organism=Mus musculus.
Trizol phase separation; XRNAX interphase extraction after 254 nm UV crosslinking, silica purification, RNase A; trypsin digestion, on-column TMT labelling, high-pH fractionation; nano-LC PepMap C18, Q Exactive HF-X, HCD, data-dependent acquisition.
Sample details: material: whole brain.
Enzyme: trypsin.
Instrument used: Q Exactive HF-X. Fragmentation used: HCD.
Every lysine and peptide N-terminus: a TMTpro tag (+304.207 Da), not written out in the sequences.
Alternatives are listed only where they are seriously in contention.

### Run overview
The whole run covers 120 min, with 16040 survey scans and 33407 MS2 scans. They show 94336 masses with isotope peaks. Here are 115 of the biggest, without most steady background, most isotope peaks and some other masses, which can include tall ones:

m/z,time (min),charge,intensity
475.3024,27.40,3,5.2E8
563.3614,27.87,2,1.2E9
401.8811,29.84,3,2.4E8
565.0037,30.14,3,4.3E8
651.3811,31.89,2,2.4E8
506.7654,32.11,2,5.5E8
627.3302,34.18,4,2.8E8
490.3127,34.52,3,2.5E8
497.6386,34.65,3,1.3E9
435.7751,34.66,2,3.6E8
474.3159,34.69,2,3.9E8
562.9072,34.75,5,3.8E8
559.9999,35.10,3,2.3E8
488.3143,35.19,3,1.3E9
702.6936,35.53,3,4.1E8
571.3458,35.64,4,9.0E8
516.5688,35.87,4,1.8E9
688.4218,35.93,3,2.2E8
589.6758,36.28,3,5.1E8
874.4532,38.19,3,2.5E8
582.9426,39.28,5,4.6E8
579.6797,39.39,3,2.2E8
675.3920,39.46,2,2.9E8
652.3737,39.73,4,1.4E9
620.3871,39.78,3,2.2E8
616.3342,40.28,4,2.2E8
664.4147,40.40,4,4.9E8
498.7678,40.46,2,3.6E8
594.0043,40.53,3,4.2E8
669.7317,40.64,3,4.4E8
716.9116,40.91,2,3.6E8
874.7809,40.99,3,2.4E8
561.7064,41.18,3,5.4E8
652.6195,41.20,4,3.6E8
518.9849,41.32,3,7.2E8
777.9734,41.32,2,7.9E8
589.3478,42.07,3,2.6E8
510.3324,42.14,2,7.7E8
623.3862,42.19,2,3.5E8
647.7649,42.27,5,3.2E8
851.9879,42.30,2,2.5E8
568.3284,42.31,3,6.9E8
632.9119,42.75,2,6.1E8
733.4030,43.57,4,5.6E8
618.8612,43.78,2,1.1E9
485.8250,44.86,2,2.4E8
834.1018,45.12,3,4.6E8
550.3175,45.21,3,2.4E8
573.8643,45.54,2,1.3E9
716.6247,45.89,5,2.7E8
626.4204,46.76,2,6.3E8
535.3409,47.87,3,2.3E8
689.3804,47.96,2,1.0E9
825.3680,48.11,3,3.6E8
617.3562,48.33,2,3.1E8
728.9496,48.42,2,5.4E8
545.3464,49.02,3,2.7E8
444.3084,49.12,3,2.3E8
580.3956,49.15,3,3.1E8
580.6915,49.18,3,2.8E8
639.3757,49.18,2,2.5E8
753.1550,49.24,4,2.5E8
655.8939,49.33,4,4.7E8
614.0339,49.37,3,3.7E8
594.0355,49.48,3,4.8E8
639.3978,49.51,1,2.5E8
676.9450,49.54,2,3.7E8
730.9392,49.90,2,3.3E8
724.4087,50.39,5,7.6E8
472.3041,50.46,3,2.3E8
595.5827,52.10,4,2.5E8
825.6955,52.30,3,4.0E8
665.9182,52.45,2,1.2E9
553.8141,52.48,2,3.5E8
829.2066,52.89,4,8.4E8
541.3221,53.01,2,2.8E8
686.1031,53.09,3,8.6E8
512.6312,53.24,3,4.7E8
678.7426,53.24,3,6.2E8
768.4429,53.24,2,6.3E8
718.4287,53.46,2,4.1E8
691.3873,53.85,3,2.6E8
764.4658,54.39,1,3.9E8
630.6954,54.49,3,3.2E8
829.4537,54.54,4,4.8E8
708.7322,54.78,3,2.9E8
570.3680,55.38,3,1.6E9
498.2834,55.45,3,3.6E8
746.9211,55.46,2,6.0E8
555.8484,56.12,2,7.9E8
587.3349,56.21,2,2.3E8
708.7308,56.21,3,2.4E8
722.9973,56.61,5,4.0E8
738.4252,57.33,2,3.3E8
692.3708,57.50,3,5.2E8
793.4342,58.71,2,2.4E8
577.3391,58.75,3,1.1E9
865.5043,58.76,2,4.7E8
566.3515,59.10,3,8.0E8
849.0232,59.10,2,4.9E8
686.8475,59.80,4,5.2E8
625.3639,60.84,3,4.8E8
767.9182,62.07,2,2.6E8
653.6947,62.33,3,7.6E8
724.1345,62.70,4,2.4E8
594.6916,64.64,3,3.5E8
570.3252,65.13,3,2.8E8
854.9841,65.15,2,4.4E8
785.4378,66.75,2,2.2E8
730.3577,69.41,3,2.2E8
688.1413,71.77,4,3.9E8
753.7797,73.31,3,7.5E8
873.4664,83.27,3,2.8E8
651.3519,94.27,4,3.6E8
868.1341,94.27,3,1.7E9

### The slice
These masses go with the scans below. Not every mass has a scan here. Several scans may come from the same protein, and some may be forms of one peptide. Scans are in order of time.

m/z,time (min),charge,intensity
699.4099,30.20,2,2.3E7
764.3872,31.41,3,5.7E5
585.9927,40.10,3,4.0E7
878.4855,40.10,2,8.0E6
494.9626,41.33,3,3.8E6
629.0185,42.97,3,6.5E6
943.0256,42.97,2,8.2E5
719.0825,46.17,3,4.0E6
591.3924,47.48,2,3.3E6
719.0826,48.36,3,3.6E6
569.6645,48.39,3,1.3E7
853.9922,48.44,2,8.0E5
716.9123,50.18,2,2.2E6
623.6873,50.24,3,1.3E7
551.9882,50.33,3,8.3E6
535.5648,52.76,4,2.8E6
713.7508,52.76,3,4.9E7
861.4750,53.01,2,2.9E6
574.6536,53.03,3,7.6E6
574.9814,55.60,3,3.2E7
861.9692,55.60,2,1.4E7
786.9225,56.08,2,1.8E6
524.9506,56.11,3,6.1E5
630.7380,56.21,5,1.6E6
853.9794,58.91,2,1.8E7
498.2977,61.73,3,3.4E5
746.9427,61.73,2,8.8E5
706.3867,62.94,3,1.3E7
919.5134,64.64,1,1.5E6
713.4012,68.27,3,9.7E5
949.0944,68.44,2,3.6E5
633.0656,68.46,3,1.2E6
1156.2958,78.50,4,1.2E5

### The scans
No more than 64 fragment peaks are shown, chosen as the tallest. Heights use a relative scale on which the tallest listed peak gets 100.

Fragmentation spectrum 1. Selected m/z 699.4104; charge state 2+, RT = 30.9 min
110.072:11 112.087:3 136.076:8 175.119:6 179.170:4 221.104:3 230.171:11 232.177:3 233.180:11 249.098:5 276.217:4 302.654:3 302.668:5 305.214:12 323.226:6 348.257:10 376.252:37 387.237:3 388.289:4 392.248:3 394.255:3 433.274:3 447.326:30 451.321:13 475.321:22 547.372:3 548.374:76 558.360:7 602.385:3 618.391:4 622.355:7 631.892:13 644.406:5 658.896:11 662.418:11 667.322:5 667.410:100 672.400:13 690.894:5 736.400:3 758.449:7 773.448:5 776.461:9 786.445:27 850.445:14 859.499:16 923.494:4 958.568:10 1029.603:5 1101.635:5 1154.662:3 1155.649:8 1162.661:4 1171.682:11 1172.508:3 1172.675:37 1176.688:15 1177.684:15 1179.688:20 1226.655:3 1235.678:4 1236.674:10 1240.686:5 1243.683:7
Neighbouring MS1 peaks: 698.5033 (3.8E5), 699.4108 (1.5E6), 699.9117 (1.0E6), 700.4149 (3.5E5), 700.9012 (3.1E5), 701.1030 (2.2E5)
Peptide: AM(+15.99)NVNPK (confidence 0.75); AM(+15.99)VNNPK (confidence 0.20)
Peak identities (best match):
305.214	whole tag
348.257	a1
376.252	b1
451.321	y1
548.374	y2
644.406	y3-H2O
662.418	y3
667.410	parent-CH4SO 2+
672.400	b4-CH4SO
690.894	parent-NH3 2+
736.400	b4
786.445	b5-CH4SO
850.445	b5
958.568	y6-CH4SO

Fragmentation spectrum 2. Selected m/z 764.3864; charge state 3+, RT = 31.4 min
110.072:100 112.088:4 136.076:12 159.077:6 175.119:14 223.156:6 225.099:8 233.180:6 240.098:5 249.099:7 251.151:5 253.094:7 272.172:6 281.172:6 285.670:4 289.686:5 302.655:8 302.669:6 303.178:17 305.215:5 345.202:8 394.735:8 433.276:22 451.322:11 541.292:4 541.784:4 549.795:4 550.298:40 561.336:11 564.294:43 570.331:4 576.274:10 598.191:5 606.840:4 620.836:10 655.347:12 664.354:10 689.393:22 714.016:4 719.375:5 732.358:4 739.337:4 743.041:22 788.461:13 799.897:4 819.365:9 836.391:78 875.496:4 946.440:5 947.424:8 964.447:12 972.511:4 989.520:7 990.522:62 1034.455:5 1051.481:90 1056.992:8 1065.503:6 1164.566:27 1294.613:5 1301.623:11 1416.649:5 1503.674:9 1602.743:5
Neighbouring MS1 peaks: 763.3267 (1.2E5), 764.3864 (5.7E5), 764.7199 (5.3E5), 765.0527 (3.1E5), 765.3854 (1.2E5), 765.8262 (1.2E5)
Peptide: QQQVSDHISQPYGSEQR (confidence 0.99)
Peak identities:
110.072	imm(H)
112.088	imm(R-NH3)
136.076	imm(Y)
175.119	y1
223.156	int(HI-CO)
225.099	int(DH-CO)
251.151	int(HI)
253.094	int(DH)
303.178	y2
305.215	whole tag
433.276	b1
561.336	b2
564.294	b7 2+
576.274	y5
620.836	b8 2+
655.347	b9-H2O 2+
664.354	b9 2+
689.393	b3
719.375	b10-H2O 2+
739.337	y6
788.461	b4
819.365	y7-NH3
836.391	y7
875.496	b5
946.440	y8-H2O
947.424	y8-NH3
964.447	y8
972.511	b6-H2O
990.522	b6
1034.455	y9-NH3
1051.481	y9
1164.566	y10
1301.623	y11
1416.649	y12
1503.674	y13
1602.743	y14

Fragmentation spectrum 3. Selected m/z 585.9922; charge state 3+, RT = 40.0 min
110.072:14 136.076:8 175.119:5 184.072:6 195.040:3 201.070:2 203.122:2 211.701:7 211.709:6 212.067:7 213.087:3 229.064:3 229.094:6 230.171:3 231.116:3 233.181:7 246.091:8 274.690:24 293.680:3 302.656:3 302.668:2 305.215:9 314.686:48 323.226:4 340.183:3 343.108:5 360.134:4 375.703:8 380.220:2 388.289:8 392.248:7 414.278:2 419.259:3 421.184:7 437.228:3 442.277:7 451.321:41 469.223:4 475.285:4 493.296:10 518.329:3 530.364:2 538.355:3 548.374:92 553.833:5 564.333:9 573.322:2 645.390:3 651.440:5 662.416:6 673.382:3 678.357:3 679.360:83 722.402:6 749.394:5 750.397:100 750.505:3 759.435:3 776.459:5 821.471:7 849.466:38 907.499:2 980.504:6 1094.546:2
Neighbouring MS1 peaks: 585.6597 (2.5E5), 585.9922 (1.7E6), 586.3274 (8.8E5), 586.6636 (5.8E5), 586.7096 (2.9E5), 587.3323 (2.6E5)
Peptide: STADAVMNNPK (confidence 0.99)
Peak identities:
203.122	int(VM-CO)
229.094	int(NN)
231.116	int(VM)
246.091	int(MN)
274.690	y2 2+
305.215	whole tag
360.134	int(MNN)
380.220	y4-NH3 2+
392.248	b1
451.321	y1
475.285	b2-H2O
493.296	b2
530.364	y2-H2O
548.374	y2
564.333	b3
645.390	y3-NH3
662.416	y3
679.360	b4
722.402	a5
750.397	b5
759.435	y4-NH3
776.459	y4
821.471	a6
849.466	b6
907.499	y5
980.504	b7
1094.546	b8

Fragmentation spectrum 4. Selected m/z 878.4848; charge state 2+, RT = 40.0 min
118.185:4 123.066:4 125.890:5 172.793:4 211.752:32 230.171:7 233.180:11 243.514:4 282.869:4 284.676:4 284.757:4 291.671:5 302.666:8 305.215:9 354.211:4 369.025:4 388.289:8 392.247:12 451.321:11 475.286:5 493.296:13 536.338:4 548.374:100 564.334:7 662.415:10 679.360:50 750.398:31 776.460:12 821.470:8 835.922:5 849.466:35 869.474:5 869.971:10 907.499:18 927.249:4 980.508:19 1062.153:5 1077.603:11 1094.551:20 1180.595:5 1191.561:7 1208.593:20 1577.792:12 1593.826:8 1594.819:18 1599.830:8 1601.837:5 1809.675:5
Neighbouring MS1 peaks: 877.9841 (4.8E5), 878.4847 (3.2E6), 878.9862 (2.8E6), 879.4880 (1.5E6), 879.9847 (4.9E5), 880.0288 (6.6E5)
Same neutral mass as scan 3, at another charge and at about the same time. Shared peaks include that scan's b6, b7, b8, y1, y2, y3, y4 and y5.
Peptide: STADAVMNNPK (confidence 0.99)
Peak identities:
305.215	whole tag
392.247	b1
451.321	y1
475.286	b2-H2O
493.296	b2
536.338	a3
548.374	y2
564.334	b3
662.415	y3
679.360	b4
750.398	b5
776.460	y4
821.470	a6
849.466	b6
869.474	parent-H2O 2+
869.971	parent-NH3 2+
907.499	y5
980.508	b7
1077.603	y7
1094.551	b8
1180.595	a9
1191.561	b9-NH3
1208.593	b9

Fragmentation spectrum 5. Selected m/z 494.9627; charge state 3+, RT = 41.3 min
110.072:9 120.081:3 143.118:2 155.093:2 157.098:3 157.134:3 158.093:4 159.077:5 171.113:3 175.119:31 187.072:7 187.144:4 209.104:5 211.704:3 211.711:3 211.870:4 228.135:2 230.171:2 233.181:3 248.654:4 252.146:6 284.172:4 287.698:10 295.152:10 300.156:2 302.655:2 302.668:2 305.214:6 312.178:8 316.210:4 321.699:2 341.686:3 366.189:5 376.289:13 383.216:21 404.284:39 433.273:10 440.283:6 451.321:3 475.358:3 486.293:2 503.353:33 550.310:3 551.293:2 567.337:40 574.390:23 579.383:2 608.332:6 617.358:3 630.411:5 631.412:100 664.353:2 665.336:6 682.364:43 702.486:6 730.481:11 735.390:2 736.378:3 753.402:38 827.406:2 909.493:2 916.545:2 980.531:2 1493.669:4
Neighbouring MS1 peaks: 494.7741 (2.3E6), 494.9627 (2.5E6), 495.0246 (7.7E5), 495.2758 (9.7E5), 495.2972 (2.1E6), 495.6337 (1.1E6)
Peptide: VVAGVAN(+0.98)ALAHR (confidence 0.99)
Peak identities:
110.072	imm(H)
143.118	int(VA-CO)
157.098	int(GV)
158.093	y1-NH3
159.077	int(AN(+0.98)-CO)
171.113	int(VA)
175.119	y1
187.072	int(AN(+0.98))
209.104	int(AH)
228.135	int(VAG)
248.654	y4 2+
284.172	y5 2+
295.152	y2-NH3
300.156	int(N(+0.98)AL)
305.214	whole tag
312.178	y2
341.686	y6 2+
366.189	y3-NH3
376.289	a1
383.216	y3
404.284	b1
475.358	a2
503.353	b2
550.310	y5-NH3
567.337	y5
574.390	b3
631.412	b4
665.336	y6-NH3
682.364	y6
702.486	a5
730.481	b5
736.378	y7-NH3
753.402	y7
909.493	y9
916.545	b7
980.531	y10

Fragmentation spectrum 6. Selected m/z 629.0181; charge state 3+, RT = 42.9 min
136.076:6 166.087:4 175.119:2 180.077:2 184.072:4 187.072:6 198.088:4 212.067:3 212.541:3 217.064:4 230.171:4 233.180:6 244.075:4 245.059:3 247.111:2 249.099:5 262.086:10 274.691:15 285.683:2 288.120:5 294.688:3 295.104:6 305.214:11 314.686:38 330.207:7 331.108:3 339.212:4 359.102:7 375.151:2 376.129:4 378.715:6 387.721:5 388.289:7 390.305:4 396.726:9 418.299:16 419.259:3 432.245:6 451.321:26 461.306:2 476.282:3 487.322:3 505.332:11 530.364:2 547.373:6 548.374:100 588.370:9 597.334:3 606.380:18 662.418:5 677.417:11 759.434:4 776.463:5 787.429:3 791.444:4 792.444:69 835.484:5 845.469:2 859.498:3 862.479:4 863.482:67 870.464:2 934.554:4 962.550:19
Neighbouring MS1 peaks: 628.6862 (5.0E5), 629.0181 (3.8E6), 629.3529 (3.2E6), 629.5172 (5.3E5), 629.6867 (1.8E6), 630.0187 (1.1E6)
Relative to scan 4, the neutral mass is about 129.08 Da heavier. The peaks in common include that scan's y1, y2, y3 and y4.
Peptide: LSTADAVM(+15.99)NNPK (confidence 0.99)
Peak identities:
187.072	int(AD)
247.111	int(VM(+15.99))
262.086	int(M(+15.99)N)
274.691	y2 2+
288.120	int(TAD)
305.214	whole tag
375.151	int(STAD)
376.129	int(M(+15.99)NN)
390.305	a1
418.299	b1
451.321	y1
487.322	b2-H2O
505.332	b2
530.364	y2-H2O
548.374	y2
588.370	b3-H2O
606.380	b3
662.418	y3
677.417	b4
759.434	y4-NH3
776.463	y4
792.444	b5
835.484	a6
845.469	b6-H2O
859.498	y5-CH4SO
863.482	b6
934.554	a7
962.550	b7

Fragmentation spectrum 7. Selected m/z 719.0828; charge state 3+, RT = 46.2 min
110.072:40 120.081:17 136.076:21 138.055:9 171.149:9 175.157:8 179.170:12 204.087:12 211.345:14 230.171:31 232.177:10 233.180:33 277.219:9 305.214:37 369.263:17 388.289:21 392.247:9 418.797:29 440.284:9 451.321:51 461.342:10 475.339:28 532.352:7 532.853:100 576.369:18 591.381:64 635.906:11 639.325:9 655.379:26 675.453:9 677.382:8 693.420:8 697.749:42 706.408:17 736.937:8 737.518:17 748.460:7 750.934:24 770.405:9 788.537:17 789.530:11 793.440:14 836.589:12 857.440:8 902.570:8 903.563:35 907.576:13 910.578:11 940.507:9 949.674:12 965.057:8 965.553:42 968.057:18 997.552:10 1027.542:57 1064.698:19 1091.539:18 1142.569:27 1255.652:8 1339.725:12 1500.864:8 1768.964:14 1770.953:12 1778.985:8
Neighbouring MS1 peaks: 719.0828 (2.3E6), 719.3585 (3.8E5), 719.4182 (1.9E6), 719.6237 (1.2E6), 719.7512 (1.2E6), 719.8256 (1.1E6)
Peptide: KVLDSFSN(+0.98)GM(+15.99)K (confidence 0.99)
Peak identities:
120.081	imm(F)
305.214	whole tag
369.263	b1 2+
418.797	b2 2+
451.321	y1
475.339	b3 2+
532.853	b4 2+
576.369	b5 2+
591.381	y3-CH4SO
655.379	y3
693.420	b7 2+
697.749	parent-CH4SO 3+
706.408	y4-CH4SO
737.518	b1
750.934	b8 2+
770.405	y4
793.440	y5-CH4SO
836.589	b2
857.440	y5
940.507	y6-CH4SO
949.674	b3
1027.542	y7-CH4SO
1064.698	b4
1091.539	y7
1142.569	y8-CH4SO
1255.652	y9-CH4SO
1500.864	b8

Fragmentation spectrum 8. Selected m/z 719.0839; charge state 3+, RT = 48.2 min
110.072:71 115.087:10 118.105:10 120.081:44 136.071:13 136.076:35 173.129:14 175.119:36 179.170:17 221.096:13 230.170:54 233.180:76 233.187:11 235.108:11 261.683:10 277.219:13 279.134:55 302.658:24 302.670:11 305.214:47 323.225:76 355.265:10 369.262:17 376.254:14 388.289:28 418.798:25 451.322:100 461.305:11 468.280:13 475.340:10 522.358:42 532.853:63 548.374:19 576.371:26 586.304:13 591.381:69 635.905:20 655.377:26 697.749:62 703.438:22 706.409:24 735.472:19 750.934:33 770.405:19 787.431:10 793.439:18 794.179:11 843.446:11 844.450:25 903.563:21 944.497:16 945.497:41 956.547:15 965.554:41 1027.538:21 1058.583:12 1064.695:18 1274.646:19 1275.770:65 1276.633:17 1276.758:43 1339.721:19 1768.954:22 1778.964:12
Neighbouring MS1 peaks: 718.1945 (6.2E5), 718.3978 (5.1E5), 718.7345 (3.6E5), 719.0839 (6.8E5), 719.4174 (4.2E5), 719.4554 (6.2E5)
Same precursor as scan 7, but 2 min later. The peaks in common include that scan's b3 2+, b4, b4 2+, b5 2+, b8 2+, y1, y3 and y4.
Peptide: KVLDSFSN(+0.98)GM(+15.99)K (confidence 0.99)
Peak identities:
120.081	imm(F)
305.214	whole tag
369.262	b1 2+
418.798	b2 2+
451.322	y1
475.340	b3 2+
532.853	b4 2+
576.371	b5 2+
591.381	y3-CH4SO
655.377	y3
697.749	parent-CH4SO 3+
706.409	y4-CH4SO
750.934	b8 2+
770.405	y4
793.439	y5-CH4SO
844.450	b10-NH3 2+
1027.538	y7-CH4SO
1064.695	b4

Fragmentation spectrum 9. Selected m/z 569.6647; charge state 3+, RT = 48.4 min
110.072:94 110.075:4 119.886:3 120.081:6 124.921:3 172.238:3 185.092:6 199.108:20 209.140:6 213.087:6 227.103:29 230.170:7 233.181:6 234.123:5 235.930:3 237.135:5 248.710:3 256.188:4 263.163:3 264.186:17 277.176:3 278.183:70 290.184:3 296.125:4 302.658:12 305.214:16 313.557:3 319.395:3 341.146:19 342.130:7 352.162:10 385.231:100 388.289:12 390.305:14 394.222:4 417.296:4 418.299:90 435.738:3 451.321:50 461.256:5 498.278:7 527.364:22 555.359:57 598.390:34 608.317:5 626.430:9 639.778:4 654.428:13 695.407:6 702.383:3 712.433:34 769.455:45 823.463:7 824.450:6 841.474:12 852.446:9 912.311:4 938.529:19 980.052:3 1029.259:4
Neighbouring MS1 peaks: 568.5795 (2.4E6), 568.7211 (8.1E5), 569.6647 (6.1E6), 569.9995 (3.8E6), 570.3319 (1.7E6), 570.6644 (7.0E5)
Peptide: LHVDPENFK (confidence 0.99)
Peak identities:
110.072	imm(H)
120.081	imm(F)
185.092	int(DP-CO)
199.108	int(PE-CO)
209.140	int(HV-CO)
213.087	int(DP)
227.103	int(PE)
237.135	int(HV)
278.183	b2 2+
305.214	whole tag
341.146	int(PEN)
342.130	int(DPE)
352.162	int(HVD)
385.231	b4 2+
390.305	a1
418.299	b1
451.321	y1
461.256	y5-NH3 2+
498.278	b6 2+
527.364	a2
555.359	b2
598.390	y2
626.430	a3
654.428	b3
695.407	y3-NH3
712.433	y3
769.455	b4
823.463	y4-H2O
824.450	y4-NH3
841.474	y4
938.529	y5

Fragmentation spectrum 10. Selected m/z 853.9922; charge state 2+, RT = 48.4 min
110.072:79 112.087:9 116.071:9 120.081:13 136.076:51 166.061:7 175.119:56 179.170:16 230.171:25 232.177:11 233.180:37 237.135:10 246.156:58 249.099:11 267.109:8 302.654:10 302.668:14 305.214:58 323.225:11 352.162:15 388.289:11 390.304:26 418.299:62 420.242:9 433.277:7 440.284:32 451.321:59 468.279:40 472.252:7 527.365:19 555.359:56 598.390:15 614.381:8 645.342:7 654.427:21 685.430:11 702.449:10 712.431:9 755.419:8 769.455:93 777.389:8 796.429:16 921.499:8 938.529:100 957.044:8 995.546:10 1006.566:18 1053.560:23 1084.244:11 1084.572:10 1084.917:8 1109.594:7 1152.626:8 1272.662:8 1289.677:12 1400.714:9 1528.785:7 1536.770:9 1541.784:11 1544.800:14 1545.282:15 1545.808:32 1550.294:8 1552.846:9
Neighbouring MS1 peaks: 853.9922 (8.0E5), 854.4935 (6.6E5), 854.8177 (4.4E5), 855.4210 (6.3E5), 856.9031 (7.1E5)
Same neutral mass as scan 9, at another charge and at about the same time. The peaks in common include scan 9's b1, b2, b3, b4, y1, y2, y3 and y5.
Peptide: LHVDPENFK (confidence 0.99)
Peak identities:
110.072	imm(H)
120.081	imm(F)
237.135	int(HV)
305.214	whole tag
352.162	int(HVD)
390.304	a1
418.299	b1
451.321	y1
527.365	a2
555.359	b2
598.390	y2
645.342	y8 2+
654.427	b3
712.431	y3
769.455	b4
921.499	y5-NH3
938.529	y5
995.546	b6
1053.560	y6
1109.594	b7
1152.626	y7
1272.662	y8-NH3
1289.677	y8

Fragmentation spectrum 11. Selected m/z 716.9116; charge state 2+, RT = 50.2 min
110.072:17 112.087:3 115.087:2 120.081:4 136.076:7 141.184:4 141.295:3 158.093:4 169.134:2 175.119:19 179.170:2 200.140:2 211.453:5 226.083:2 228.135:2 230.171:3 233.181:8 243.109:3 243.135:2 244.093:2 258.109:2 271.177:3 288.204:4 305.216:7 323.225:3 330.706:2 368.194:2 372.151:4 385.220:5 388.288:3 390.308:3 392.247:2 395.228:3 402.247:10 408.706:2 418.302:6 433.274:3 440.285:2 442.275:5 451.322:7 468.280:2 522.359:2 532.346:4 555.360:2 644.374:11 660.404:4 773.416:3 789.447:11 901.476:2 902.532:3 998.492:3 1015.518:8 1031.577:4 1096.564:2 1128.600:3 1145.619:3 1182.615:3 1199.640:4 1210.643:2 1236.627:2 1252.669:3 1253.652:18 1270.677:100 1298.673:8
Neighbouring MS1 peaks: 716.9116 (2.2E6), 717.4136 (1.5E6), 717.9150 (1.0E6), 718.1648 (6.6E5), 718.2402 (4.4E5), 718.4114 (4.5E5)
Peptide: LNQELENLR (confidence 0.99)
Peak identities:
112.087	imm(R-NH3)
158.093	y1-NH3
175.119	y1
271.177	y2-NH3
288.204	y2
305.216	whole tag
372.151	int(NQE)
385.220	y3-NH3
390.308	a1
402.247	y3
418.302	b1
532.346	b2
644.374	y5
660.404	b3
773.416	y6
789.447	b4
901.476	y7
902.532	b5
998.492	y8-NH3
1015.518	y8
1031.577	b6
1128.600	b7-NH3
1145.619	b7

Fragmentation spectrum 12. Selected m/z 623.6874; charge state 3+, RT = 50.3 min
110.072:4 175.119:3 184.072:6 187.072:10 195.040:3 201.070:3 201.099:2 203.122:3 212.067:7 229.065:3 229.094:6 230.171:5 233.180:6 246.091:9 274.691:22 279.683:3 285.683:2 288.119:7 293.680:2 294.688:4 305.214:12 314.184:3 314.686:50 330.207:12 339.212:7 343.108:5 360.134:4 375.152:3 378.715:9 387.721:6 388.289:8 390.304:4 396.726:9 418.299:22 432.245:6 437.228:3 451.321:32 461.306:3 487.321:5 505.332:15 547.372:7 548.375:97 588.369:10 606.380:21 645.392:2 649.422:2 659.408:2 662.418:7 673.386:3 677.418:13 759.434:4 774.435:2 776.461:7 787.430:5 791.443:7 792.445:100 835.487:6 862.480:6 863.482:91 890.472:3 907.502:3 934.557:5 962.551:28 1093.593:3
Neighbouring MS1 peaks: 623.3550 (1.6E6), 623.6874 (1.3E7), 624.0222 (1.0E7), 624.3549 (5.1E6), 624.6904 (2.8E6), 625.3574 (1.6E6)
Relative to scan 6, this peptide measures about 15.99 Da lighter. Recurring here: that scan's b5, b6, b7, y1, y2, y2 2+, y3 and y4.
Peptide: LSTADAVMNNPK (confidence 0.99)
Peak identities:
187.072	int(AD)
201.099	int(NN-CO)
229.094	int(NN)
246.091	int(MN)
274.691	y2 2+
288.119	int(TAD)
305.214	whole tag
360.134	int(MNN)
375.152	int(STAD)
390.304	a1
418.299	b1
451.321	y1
487.321	b2-H2O
505.332	b2
548.375	y2
588.369	b3-H2O
606.380	b3
645.392	y3-NH3
649.422	a4
659.408	b4-H2O
662.418	y3
677.418	b4
759.434	y4-NH3
774.435	b5-H2O
776.461	y4
792.445	b5
835.487	a6
863.482	b6
890.472	y5-NH3
907.502	y5
934.557	a7
962.551	b7
1093.593	b8

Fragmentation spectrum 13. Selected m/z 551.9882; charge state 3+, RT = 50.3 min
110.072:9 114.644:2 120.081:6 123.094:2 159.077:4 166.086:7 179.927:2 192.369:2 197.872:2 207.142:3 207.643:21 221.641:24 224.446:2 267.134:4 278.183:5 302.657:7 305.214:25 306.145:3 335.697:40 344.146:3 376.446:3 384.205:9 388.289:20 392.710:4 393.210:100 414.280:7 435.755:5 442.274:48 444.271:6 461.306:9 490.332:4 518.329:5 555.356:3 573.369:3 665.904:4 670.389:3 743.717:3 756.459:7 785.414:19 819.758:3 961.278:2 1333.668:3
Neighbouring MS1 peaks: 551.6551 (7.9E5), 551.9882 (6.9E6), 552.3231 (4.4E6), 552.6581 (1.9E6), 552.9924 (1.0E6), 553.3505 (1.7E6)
Peptide: HLDDLKGTF (confidence 0.99)
Peak identities:
110.072	imm(H)
120.081	imm(F)
159.077	int(GT)
166.086	y1
221.641	b1 2+
267.134	y2
278.183	b2 2+
305.214	whole tag
306.145	y3-H2O
335.697	b3 2+
344.146	int(LDD)
384.205	b4-H2O 2+
393.210	b4 2+
414.280	a1
442.274	b1
490.332	int(KG)
555.356	b2
665.904	b6 2+
670.389	b3
756.459	y4
785.414	b4

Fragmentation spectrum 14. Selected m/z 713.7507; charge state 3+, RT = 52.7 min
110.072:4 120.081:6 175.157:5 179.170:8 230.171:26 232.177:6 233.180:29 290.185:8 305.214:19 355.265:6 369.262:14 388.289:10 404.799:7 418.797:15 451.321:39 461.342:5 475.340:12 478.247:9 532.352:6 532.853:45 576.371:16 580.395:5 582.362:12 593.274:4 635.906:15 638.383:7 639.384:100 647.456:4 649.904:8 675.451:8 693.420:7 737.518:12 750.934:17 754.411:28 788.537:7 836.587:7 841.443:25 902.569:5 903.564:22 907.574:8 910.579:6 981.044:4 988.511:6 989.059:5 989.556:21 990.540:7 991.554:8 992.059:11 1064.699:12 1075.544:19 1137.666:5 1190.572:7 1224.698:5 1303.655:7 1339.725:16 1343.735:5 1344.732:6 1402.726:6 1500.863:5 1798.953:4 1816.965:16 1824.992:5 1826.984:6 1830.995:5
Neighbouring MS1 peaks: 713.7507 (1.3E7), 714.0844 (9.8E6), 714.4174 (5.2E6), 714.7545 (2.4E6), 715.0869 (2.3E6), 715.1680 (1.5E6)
Against scan 7, this peptide measures about 16.00 Da lighter. Recurring here: scan 7's b3 2+, b4, b4 2+, b5 2+, b7 2+, b8, b8 2+ and y1. Moved by the same mass: scan 7's y3 to 639.384, y4 to 754.411, y5 to 841.443, y7 to 1075.544.
Peptide: KVLDSFSN(+0.98)GMK (confidence 0.99)
Peak identities:
120.081	imm(F)
305.214	whole tag
369.262	b1 2+
418.797	b2 2+
451.321	y1
475.340	b3 2+
532.853	b4 2+
576.371	b5 2+
582.362	y2
639.384	y3
649.904	b6 2+
693.420	b7 2+
737.518	b1
750.934	b8 2+
754.411	y4
836.587	b2
841.443	y5
988.511	y6
1064.699	b4
1075.544	y7
1190.572	y8
1303.655	y9
1402.726	y10
1500.863	b8

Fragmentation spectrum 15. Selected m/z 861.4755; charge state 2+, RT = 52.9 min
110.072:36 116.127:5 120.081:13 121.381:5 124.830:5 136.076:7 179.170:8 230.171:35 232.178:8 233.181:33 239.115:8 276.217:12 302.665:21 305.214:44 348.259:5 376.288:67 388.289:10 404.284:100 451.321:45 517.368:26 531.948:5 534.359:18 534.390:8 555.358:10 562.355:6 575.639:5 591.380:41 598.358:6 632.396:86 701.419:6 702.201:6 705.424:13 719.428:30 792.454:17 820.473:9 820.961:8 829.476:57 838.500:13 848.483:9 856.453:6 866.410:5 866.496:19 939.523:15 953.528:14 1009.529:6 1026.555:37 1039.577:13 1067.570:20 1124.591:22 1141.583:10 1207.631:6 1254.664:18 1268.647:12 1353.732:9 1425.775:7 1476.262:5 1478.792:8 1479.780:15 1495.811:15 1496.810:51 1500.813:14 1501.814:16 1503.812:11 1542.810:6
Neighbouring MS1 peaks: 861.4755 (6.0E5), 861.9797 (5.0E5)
Peptide: VLDSFSNGM(+15.99)K (confidence 0.99)
Peak identities:
120.081	imm(F)
305.214	whole tag
376.288	a1
404.284	b1
451.321	y1
517.368	b2
534.359	y2-CH4SO
591.380	y3-CH4SO
598.358	y2
632.396	b3
701.419	b4-H2O
705.424	y4-CH4SO
719.428	b4
792.454	y5-CH4SO
829.476	parent-CH4SO 2+
838.500	a5
848.483	b5-H2O
856.453	y5
866.496	b5
939.523	y6-CH4SO
953.528	b6
1026.555	y7-CH4SO
1039.577	a7
1067.570	b7
1124.591	b8
1141.583	y8-CH4SO
1207.631	b9-CH4SO
1254.664	y9-CH4SO

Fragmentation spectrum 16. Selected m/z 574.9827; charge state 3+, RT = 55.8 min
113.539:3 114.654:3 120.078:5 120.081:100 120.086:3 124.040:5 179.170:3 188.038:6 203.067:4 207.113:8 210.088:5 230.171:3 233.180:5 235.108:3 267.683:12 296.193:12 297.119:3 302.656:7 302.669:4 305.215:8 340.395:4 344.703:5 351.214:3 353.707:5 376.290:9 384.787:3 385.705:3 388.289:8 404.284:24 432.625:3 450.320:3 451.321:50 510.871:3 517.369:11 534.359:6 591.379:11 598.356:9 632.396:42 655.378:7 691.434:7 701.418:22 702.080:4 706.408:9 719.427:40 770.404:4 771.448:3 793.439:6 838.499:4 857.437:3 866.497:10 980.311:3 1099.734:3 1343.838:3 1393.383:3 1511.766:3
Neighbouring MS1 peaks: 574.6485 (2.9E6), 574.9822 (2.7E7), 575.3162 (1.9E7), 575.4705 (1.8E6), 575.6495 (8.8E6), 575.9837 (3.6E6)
Relative to scan 15, this peptide measures about 0.99 Da heavier. Recurring here: that scan's b1, b2, b3, b4, b5, y1 and y2. Shifted by that mass: scan 15's y5 to 857.437.
Peptide: VLDSFSN(+0.98)GM(+15.99)K (confidence 0.90)
Peak identities:
120.081	imm(F)
203.067	int(DS)
207.113	int(SF-CO)
235.108	int(SF)
305.215	whole tag
353.707	y4-CH4SO 2+
376.290	a1
385.705	y4 2+
404.284	b1
451.321	y1
517.369	b2
534.359	y2-CH4SO
591.379	y3-CH4SO
598.356	y2
632.396	b3
655.378	y3
691.434	a4
701.418	b4-H2O
706.408	y4-CH4SO
719.427	b4
770.404	y4
793.439	y5-CH4SO
838.499	a5
857.437	y5
866.497	b5

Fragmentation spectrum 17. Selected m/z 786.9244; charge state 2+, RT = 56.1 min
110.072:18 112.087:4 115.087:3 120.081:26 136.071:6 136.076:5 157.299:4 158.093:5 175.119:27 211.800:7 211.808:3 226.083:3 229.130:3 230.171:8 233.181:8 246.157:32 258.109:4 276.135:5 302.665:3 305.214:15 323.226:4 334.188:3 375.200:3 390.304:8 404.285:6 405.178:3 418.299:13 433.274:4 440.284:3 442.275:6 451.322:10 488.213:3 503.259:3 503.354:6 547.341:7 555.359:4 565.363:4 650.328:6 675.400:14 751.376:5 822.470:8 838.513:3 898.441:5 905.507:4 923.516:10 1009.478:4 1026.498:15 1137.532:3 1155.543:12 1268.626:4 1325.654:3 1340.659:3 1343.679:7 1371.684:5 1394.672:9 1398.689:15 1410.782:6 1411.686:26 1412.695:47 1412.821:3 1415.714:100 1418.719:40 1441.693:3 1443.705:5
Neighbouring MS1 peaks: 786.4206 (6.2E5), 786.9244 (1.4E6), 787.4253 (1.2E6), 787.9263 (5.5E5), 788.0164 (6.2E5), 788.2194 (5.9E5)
Peptide: LEQFTFQEAR (confidence 0.99)
Peak identities:
112.087	imm(R-NH3)
120.081	imm(F)
158.093	y1-NH3
175.119	y1
229.130	y2-NH3
246.157	y2
305.214	whole tag
375.200	y3
390.304	a1
405.178	int(EQF)
418.299	b1
503.259	y4
547.341	b2
650.328	y5
675.400	b3
751.376	y6
822.470	b4
898.441	y7
905.507	b5-H2O
923.516	b5
1009.478	y8-NH3
1026.498	y8
1137.532	y9-H2O
1155.543	y9

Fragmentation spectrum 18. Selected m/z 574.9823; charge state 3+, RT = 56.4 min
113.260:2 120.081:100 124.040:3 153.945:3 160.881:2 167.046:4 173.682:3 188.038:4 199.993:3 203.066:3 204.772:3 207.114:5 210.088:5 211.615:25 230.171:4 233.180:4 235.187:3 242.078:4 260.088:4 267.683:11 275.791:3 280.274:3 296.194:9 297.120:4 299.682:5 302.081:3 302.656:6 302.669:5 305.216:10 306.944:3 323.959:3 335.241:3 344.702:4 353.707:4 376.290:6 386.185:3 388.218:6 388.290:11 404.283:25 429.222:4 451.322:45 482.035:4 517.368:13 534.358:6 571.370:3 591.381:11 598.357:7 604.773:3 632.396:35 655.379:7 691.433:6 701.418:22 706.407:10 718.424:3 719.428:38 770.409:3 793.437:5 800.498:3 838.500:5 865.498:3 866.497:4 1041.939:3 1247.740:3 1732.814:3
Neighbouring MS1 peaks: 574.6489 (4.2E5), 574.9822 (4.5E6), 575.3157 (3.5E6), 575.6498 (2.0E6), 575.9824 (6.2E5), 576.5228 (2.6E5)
Same precursor as scan 16. Shared peaks include scan 16's b2, b3, b4, b5, y1, y2, y3 and y4.
Peptide: VLDSFSN(+0.98)GM(+15.99)K (confidence 0.90)
Peak identities:
120.081	imm(F)
203.066	int(DS)
242.078	int(SN(+0.98)G-H2O)
260.088	int(SN(+0.98)G)
267.683	y2-CH4SO 2+
299.682	y2 2+
305.216	whole tag
376.290	a1
404.283	b1
429.222	y5 2+
451.322	y1
517.368	b2
534.358	y2-CH4SO
591.381	y3-CH4SO
598.357	y2
632.396	b3
655.379	y3
691.433	a4
701.418	b4-H2O
706.407	y4-CH4SO
719.428	b4
770.409	y4
793.437	y5-CH4SO
838.500	a5
866.497	b5

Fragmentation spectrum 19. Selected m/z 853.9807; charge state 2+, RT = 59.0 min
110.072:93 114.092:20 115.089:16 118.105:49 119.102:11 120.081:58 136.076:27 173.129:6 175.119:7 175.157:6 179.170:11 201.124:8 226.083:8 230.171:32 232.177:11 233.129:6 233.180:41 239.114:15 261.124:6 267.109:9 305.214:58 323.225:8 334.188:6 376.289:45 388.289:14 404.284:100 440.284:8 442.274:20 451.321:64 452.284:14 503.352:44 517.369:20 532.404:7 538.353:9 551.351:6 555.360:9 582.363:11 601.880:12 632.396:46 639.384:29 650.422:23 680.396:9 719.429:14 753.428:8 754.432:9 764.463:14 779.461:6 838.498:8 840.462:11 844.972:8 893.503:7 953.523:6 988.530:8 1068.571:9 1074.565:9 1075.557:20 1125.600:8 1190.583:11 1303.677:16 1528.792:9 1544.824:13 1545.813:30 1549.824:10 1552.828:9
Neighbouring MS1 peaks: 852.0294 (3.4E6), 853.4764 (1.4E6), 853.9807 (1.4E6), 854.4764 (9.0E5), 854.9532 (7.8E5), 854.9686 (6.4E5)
Peptide: VLDSFSNGMK picked at isotope +1 (confidence 0.95)
Peak identities:
120.081	imm(F)
305.214	whole tag
376.289	a1
404.284	b1
451.321	y1
517.369	b2
582.363	y2
632.396	b3
639.384	y3
719.429	b4
753.428	y4
754.432	y4 iso1
840.462	y5
844.972	parent-NH3 2+
953.523	b6
1074.565	y7

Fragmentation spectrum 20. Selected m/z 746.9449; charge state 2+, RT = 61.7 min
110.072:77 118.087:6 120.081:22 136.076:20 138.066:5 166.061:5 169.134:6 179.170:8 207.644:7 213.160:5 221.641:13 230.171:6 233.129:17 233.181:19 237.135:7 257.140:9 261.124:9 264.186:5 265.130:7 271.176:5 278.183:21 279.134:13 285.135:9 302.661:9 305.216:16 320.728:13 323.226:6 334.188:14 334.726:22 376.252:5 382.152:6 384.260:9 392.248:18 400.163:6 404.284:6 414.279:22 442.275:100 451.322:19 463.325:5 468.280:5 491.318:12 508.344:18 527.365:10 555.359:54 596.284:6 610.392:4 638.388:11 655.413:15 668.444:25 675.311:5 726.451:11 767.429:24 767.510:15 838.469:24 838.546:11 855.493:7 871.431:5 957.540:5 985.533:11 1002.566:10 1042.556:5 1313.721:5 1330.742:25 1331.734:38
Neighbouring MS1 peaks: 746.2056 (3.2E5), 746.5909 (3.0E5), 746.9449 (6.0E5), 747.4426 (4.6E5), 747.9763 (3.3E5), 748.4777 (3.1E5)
Peptide: SVFEAFGK (confidence 0.90)
Peak identities:
120.081	imm(F)
305.216	whole tag
392.248	b1
451.322	y1
463.325	a2
491.318	b2
508.344	y2
610.392	a3
638.388	b3
655.413	y3
726.451	y4
767.429	b4
838.469	b5
855.493	y5
957.540	a6
985.533	b6
1002.566	y6
1042.556	b7

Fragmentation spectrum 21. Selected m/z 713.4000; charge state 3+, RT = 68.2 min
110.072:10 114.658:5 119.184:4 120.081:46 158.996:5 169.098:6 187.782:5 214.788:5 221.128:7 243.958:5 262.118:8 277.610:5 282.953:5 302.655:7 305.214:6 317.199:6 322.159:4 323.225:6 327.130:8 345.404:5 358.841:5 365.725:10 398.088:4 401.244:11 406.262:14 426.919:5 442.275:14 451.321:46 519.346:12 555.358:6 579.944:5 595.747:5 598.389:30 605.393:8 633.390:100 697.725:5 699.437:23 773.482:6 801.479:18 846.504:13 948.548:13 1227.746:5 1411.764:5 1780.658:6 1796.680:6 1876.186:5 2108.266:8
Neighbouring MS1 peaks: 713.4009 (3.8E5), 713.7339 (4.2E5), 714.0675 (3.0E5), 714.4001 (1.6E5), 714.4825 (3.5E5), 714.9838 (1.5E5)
Peptide: TLNPAFNETFTFK (confidence 0.99)
Peak identities:
120.081	imm(F)
169.098	int(PA)
262.118	int(FN)
305.214	whole tag
406.262	b1
451.321	y1
519.346	b2
598.389	y2
605.393	a3
633.390	b3
699.437	y3
773.482	a5
801.479	b5
846.504	y4
948.548	b6

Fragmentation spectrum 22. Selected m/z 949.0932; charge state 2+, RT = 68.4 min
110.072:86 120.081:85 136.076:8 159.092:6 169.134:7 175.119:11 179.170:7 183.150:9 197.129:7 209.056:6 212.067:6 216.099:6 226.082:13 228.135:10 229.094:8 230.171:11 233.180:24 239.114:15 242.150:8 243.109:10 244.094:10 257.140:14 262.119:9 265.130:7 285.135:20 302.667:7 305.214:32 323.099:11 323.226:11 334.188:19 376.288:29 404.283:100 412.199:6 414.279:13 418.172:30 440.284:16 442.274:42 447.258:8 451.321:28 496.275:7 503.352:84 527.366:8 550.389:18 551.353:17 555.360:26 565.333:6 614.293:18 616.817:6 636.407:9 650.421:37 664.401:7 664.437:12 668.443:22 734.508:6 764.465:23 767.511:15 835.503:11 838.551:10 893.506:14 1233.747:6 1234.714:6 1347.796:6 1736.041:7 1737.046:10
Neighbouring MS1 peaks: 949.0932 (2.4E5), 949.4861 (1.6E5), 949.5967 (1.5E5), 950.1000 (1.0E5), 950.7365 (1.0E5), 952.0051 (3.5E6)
Peptide: VFIGNLNTAIVK (confidence 0.99)
Peak identities:
120.081	imm(F)
305.214	whole tag
376.288	a1
404.283	b1
451.321	y1
550.389	y2
551.353	b2
664.437	b3
734.508	y4
835.503	b5
1233.747	y9
1234.714	b9
1347.796	b10

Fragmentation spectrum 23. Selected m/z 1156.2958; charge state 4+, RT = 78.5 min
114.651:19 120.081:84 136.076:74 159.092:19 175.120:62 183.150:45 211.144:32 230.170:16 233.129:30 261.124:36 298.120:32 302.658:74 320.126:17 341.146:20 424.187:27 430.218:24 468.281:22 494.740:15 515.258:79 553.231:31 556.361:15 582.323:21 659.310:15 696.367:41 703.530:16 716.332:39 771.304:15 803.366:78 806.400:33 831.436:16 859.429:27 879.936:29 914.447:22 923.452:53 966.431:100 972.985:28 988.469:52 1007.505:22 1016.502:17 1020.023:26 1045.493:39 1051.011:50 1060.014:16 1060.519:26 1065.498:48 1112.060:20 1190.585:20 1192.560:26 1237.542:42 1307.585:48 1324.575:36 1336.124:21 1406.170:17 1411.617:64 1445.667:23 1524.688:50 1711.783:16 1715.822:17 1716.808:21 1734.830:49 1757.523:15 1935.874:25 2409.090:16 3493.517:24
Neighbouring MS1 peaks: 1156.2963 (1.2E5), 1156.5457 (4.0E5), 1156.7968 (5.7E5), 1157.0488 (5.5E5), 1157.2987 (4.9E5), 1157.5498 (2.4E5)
Peptide: no confident match

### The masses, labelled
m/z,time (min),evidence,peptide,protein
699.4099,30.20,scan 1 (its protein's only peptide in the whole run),AM(+15.99)NVNPK (uncertain),"Spata18, if the peptide is right (rests on one peptide)"
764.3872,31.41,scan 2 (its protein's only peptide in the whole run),QQQVSDHISQPYGSEQR,Il6st (rests on one peptide)
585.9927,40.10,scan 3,STADAVMNNPK,"HBB of Bos taurus (or a close relative), a contaminant"
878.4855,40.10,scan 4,STADAVMNNPK,"HBB of Bos taurus (or a close relative), a contaminant"
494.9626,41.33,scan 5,VVAGVAN(+0.98)ALAHR,"HBB of Bos taurus (or a close relative), a contaminant"
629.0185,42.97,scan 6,LSTADAVM(+15.99)NNPK,"HBB of Bos taurus (or a close relative), a contaminant"
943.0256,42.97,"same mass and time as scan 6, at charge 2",LSTADAVM(+15.99)NNPK,"HBB of Bos taurus (or a close relative), a contaminant"
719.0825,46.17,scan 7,KVLDSFSN(+0.98)GM(+15.99)K,"HBB of Bos taurus (or a close relative), a contaminant"
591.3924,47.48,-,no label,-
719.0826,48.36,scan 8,KVLDSFSN(+0.98)GM(+15.99)K,"HBB of Bos taurus (or a close relative), a contaminant"
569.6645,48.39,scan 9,LHVDPENFK,"HBB of Bos taurus (or a close relative), a contaminant"
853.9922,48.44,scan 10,LHVDPENFK,"HBB of Bos taurus (or a close relative), a contaminant"
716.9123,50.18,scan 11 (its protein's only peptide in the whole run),LNQELENLR,Bst2 (rests on one peptide)
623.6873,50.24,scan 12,LSTADAVMNNPK,"HBB of Bos taurus (or a close relative), a contaminant"
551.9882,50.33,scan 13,HLDDLKGTF,"HBB of Bos taurus (or a close relative), a contaminant"
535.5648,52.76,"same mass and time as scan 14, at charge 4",KVLDSFSN(+0.98)GMK,"HBB of Bos taurus (or a close relative), a contaminant"
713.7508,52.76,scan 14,KVLDSFSN(+0.98)GMK,"HBB of Bos taurus (or a close relative), a contaminant"
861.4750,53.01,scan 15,VLDSFSNGM(+15.99)K,"HBB of Bos taurus (or a close relative), a contaminant"
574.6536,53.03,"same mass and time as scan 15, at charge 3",VLDSFSNGM(+15.99)K,"HBB of Bos taurus (or a close relative), a contaminant"
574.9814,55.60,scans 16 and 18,VLDSFSN(+0.98)GM(+15.99)K,"HBB of Bos taurus (or a close relative), a contaminant"
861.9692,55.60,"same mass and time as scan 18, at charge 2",VLDSFSN(+0.98)GM(+15.99)K,"HBB of Bos taurus (or a close relative), a contaminant"
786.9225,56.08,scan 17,LEQFTFQEAR,Acan
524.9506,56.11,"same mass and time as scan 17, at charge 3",LEQFTFQEAR,Acan
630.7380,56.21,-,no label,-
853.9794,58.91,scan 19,VLDSFSNGMK picked at isotope +1,"HBB of Bos taurus (or a close relative), a contaminant"
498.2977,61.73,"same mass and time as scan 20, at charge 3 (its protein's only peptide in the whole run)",SVFEAFGK,Puf60 (rests on one peptide)
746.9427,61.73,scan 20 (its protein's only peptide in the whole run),SVFEAFGK,Puf60 (rests on one peptide)
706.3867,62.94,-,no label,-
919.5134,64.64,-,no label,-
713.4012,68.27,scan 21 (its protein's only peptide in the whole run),TLNPAFNETFTFK,Syt2 (rests on one peptide)
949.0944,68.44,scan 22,VFIGNLNTAIVK,Ralyl
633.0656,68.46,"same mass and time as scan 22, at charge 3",VFIGNLNTAIVK,Ralyl
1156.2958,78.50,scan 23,no label,-

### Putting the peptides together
- Scans 3, 4, 5, 6, 7, 8, 9, 10, 12, 13, 14, 15, 16, 18 and 19: 7 peptides of Hemoglobin subunit beta (HBB, P02070, Bos taurus), a common contaminant. These scans cover residues 47-58, 65-84, 95-103 and 132-143 of its 145 residues. 1 of the peptides could also come from a close relative.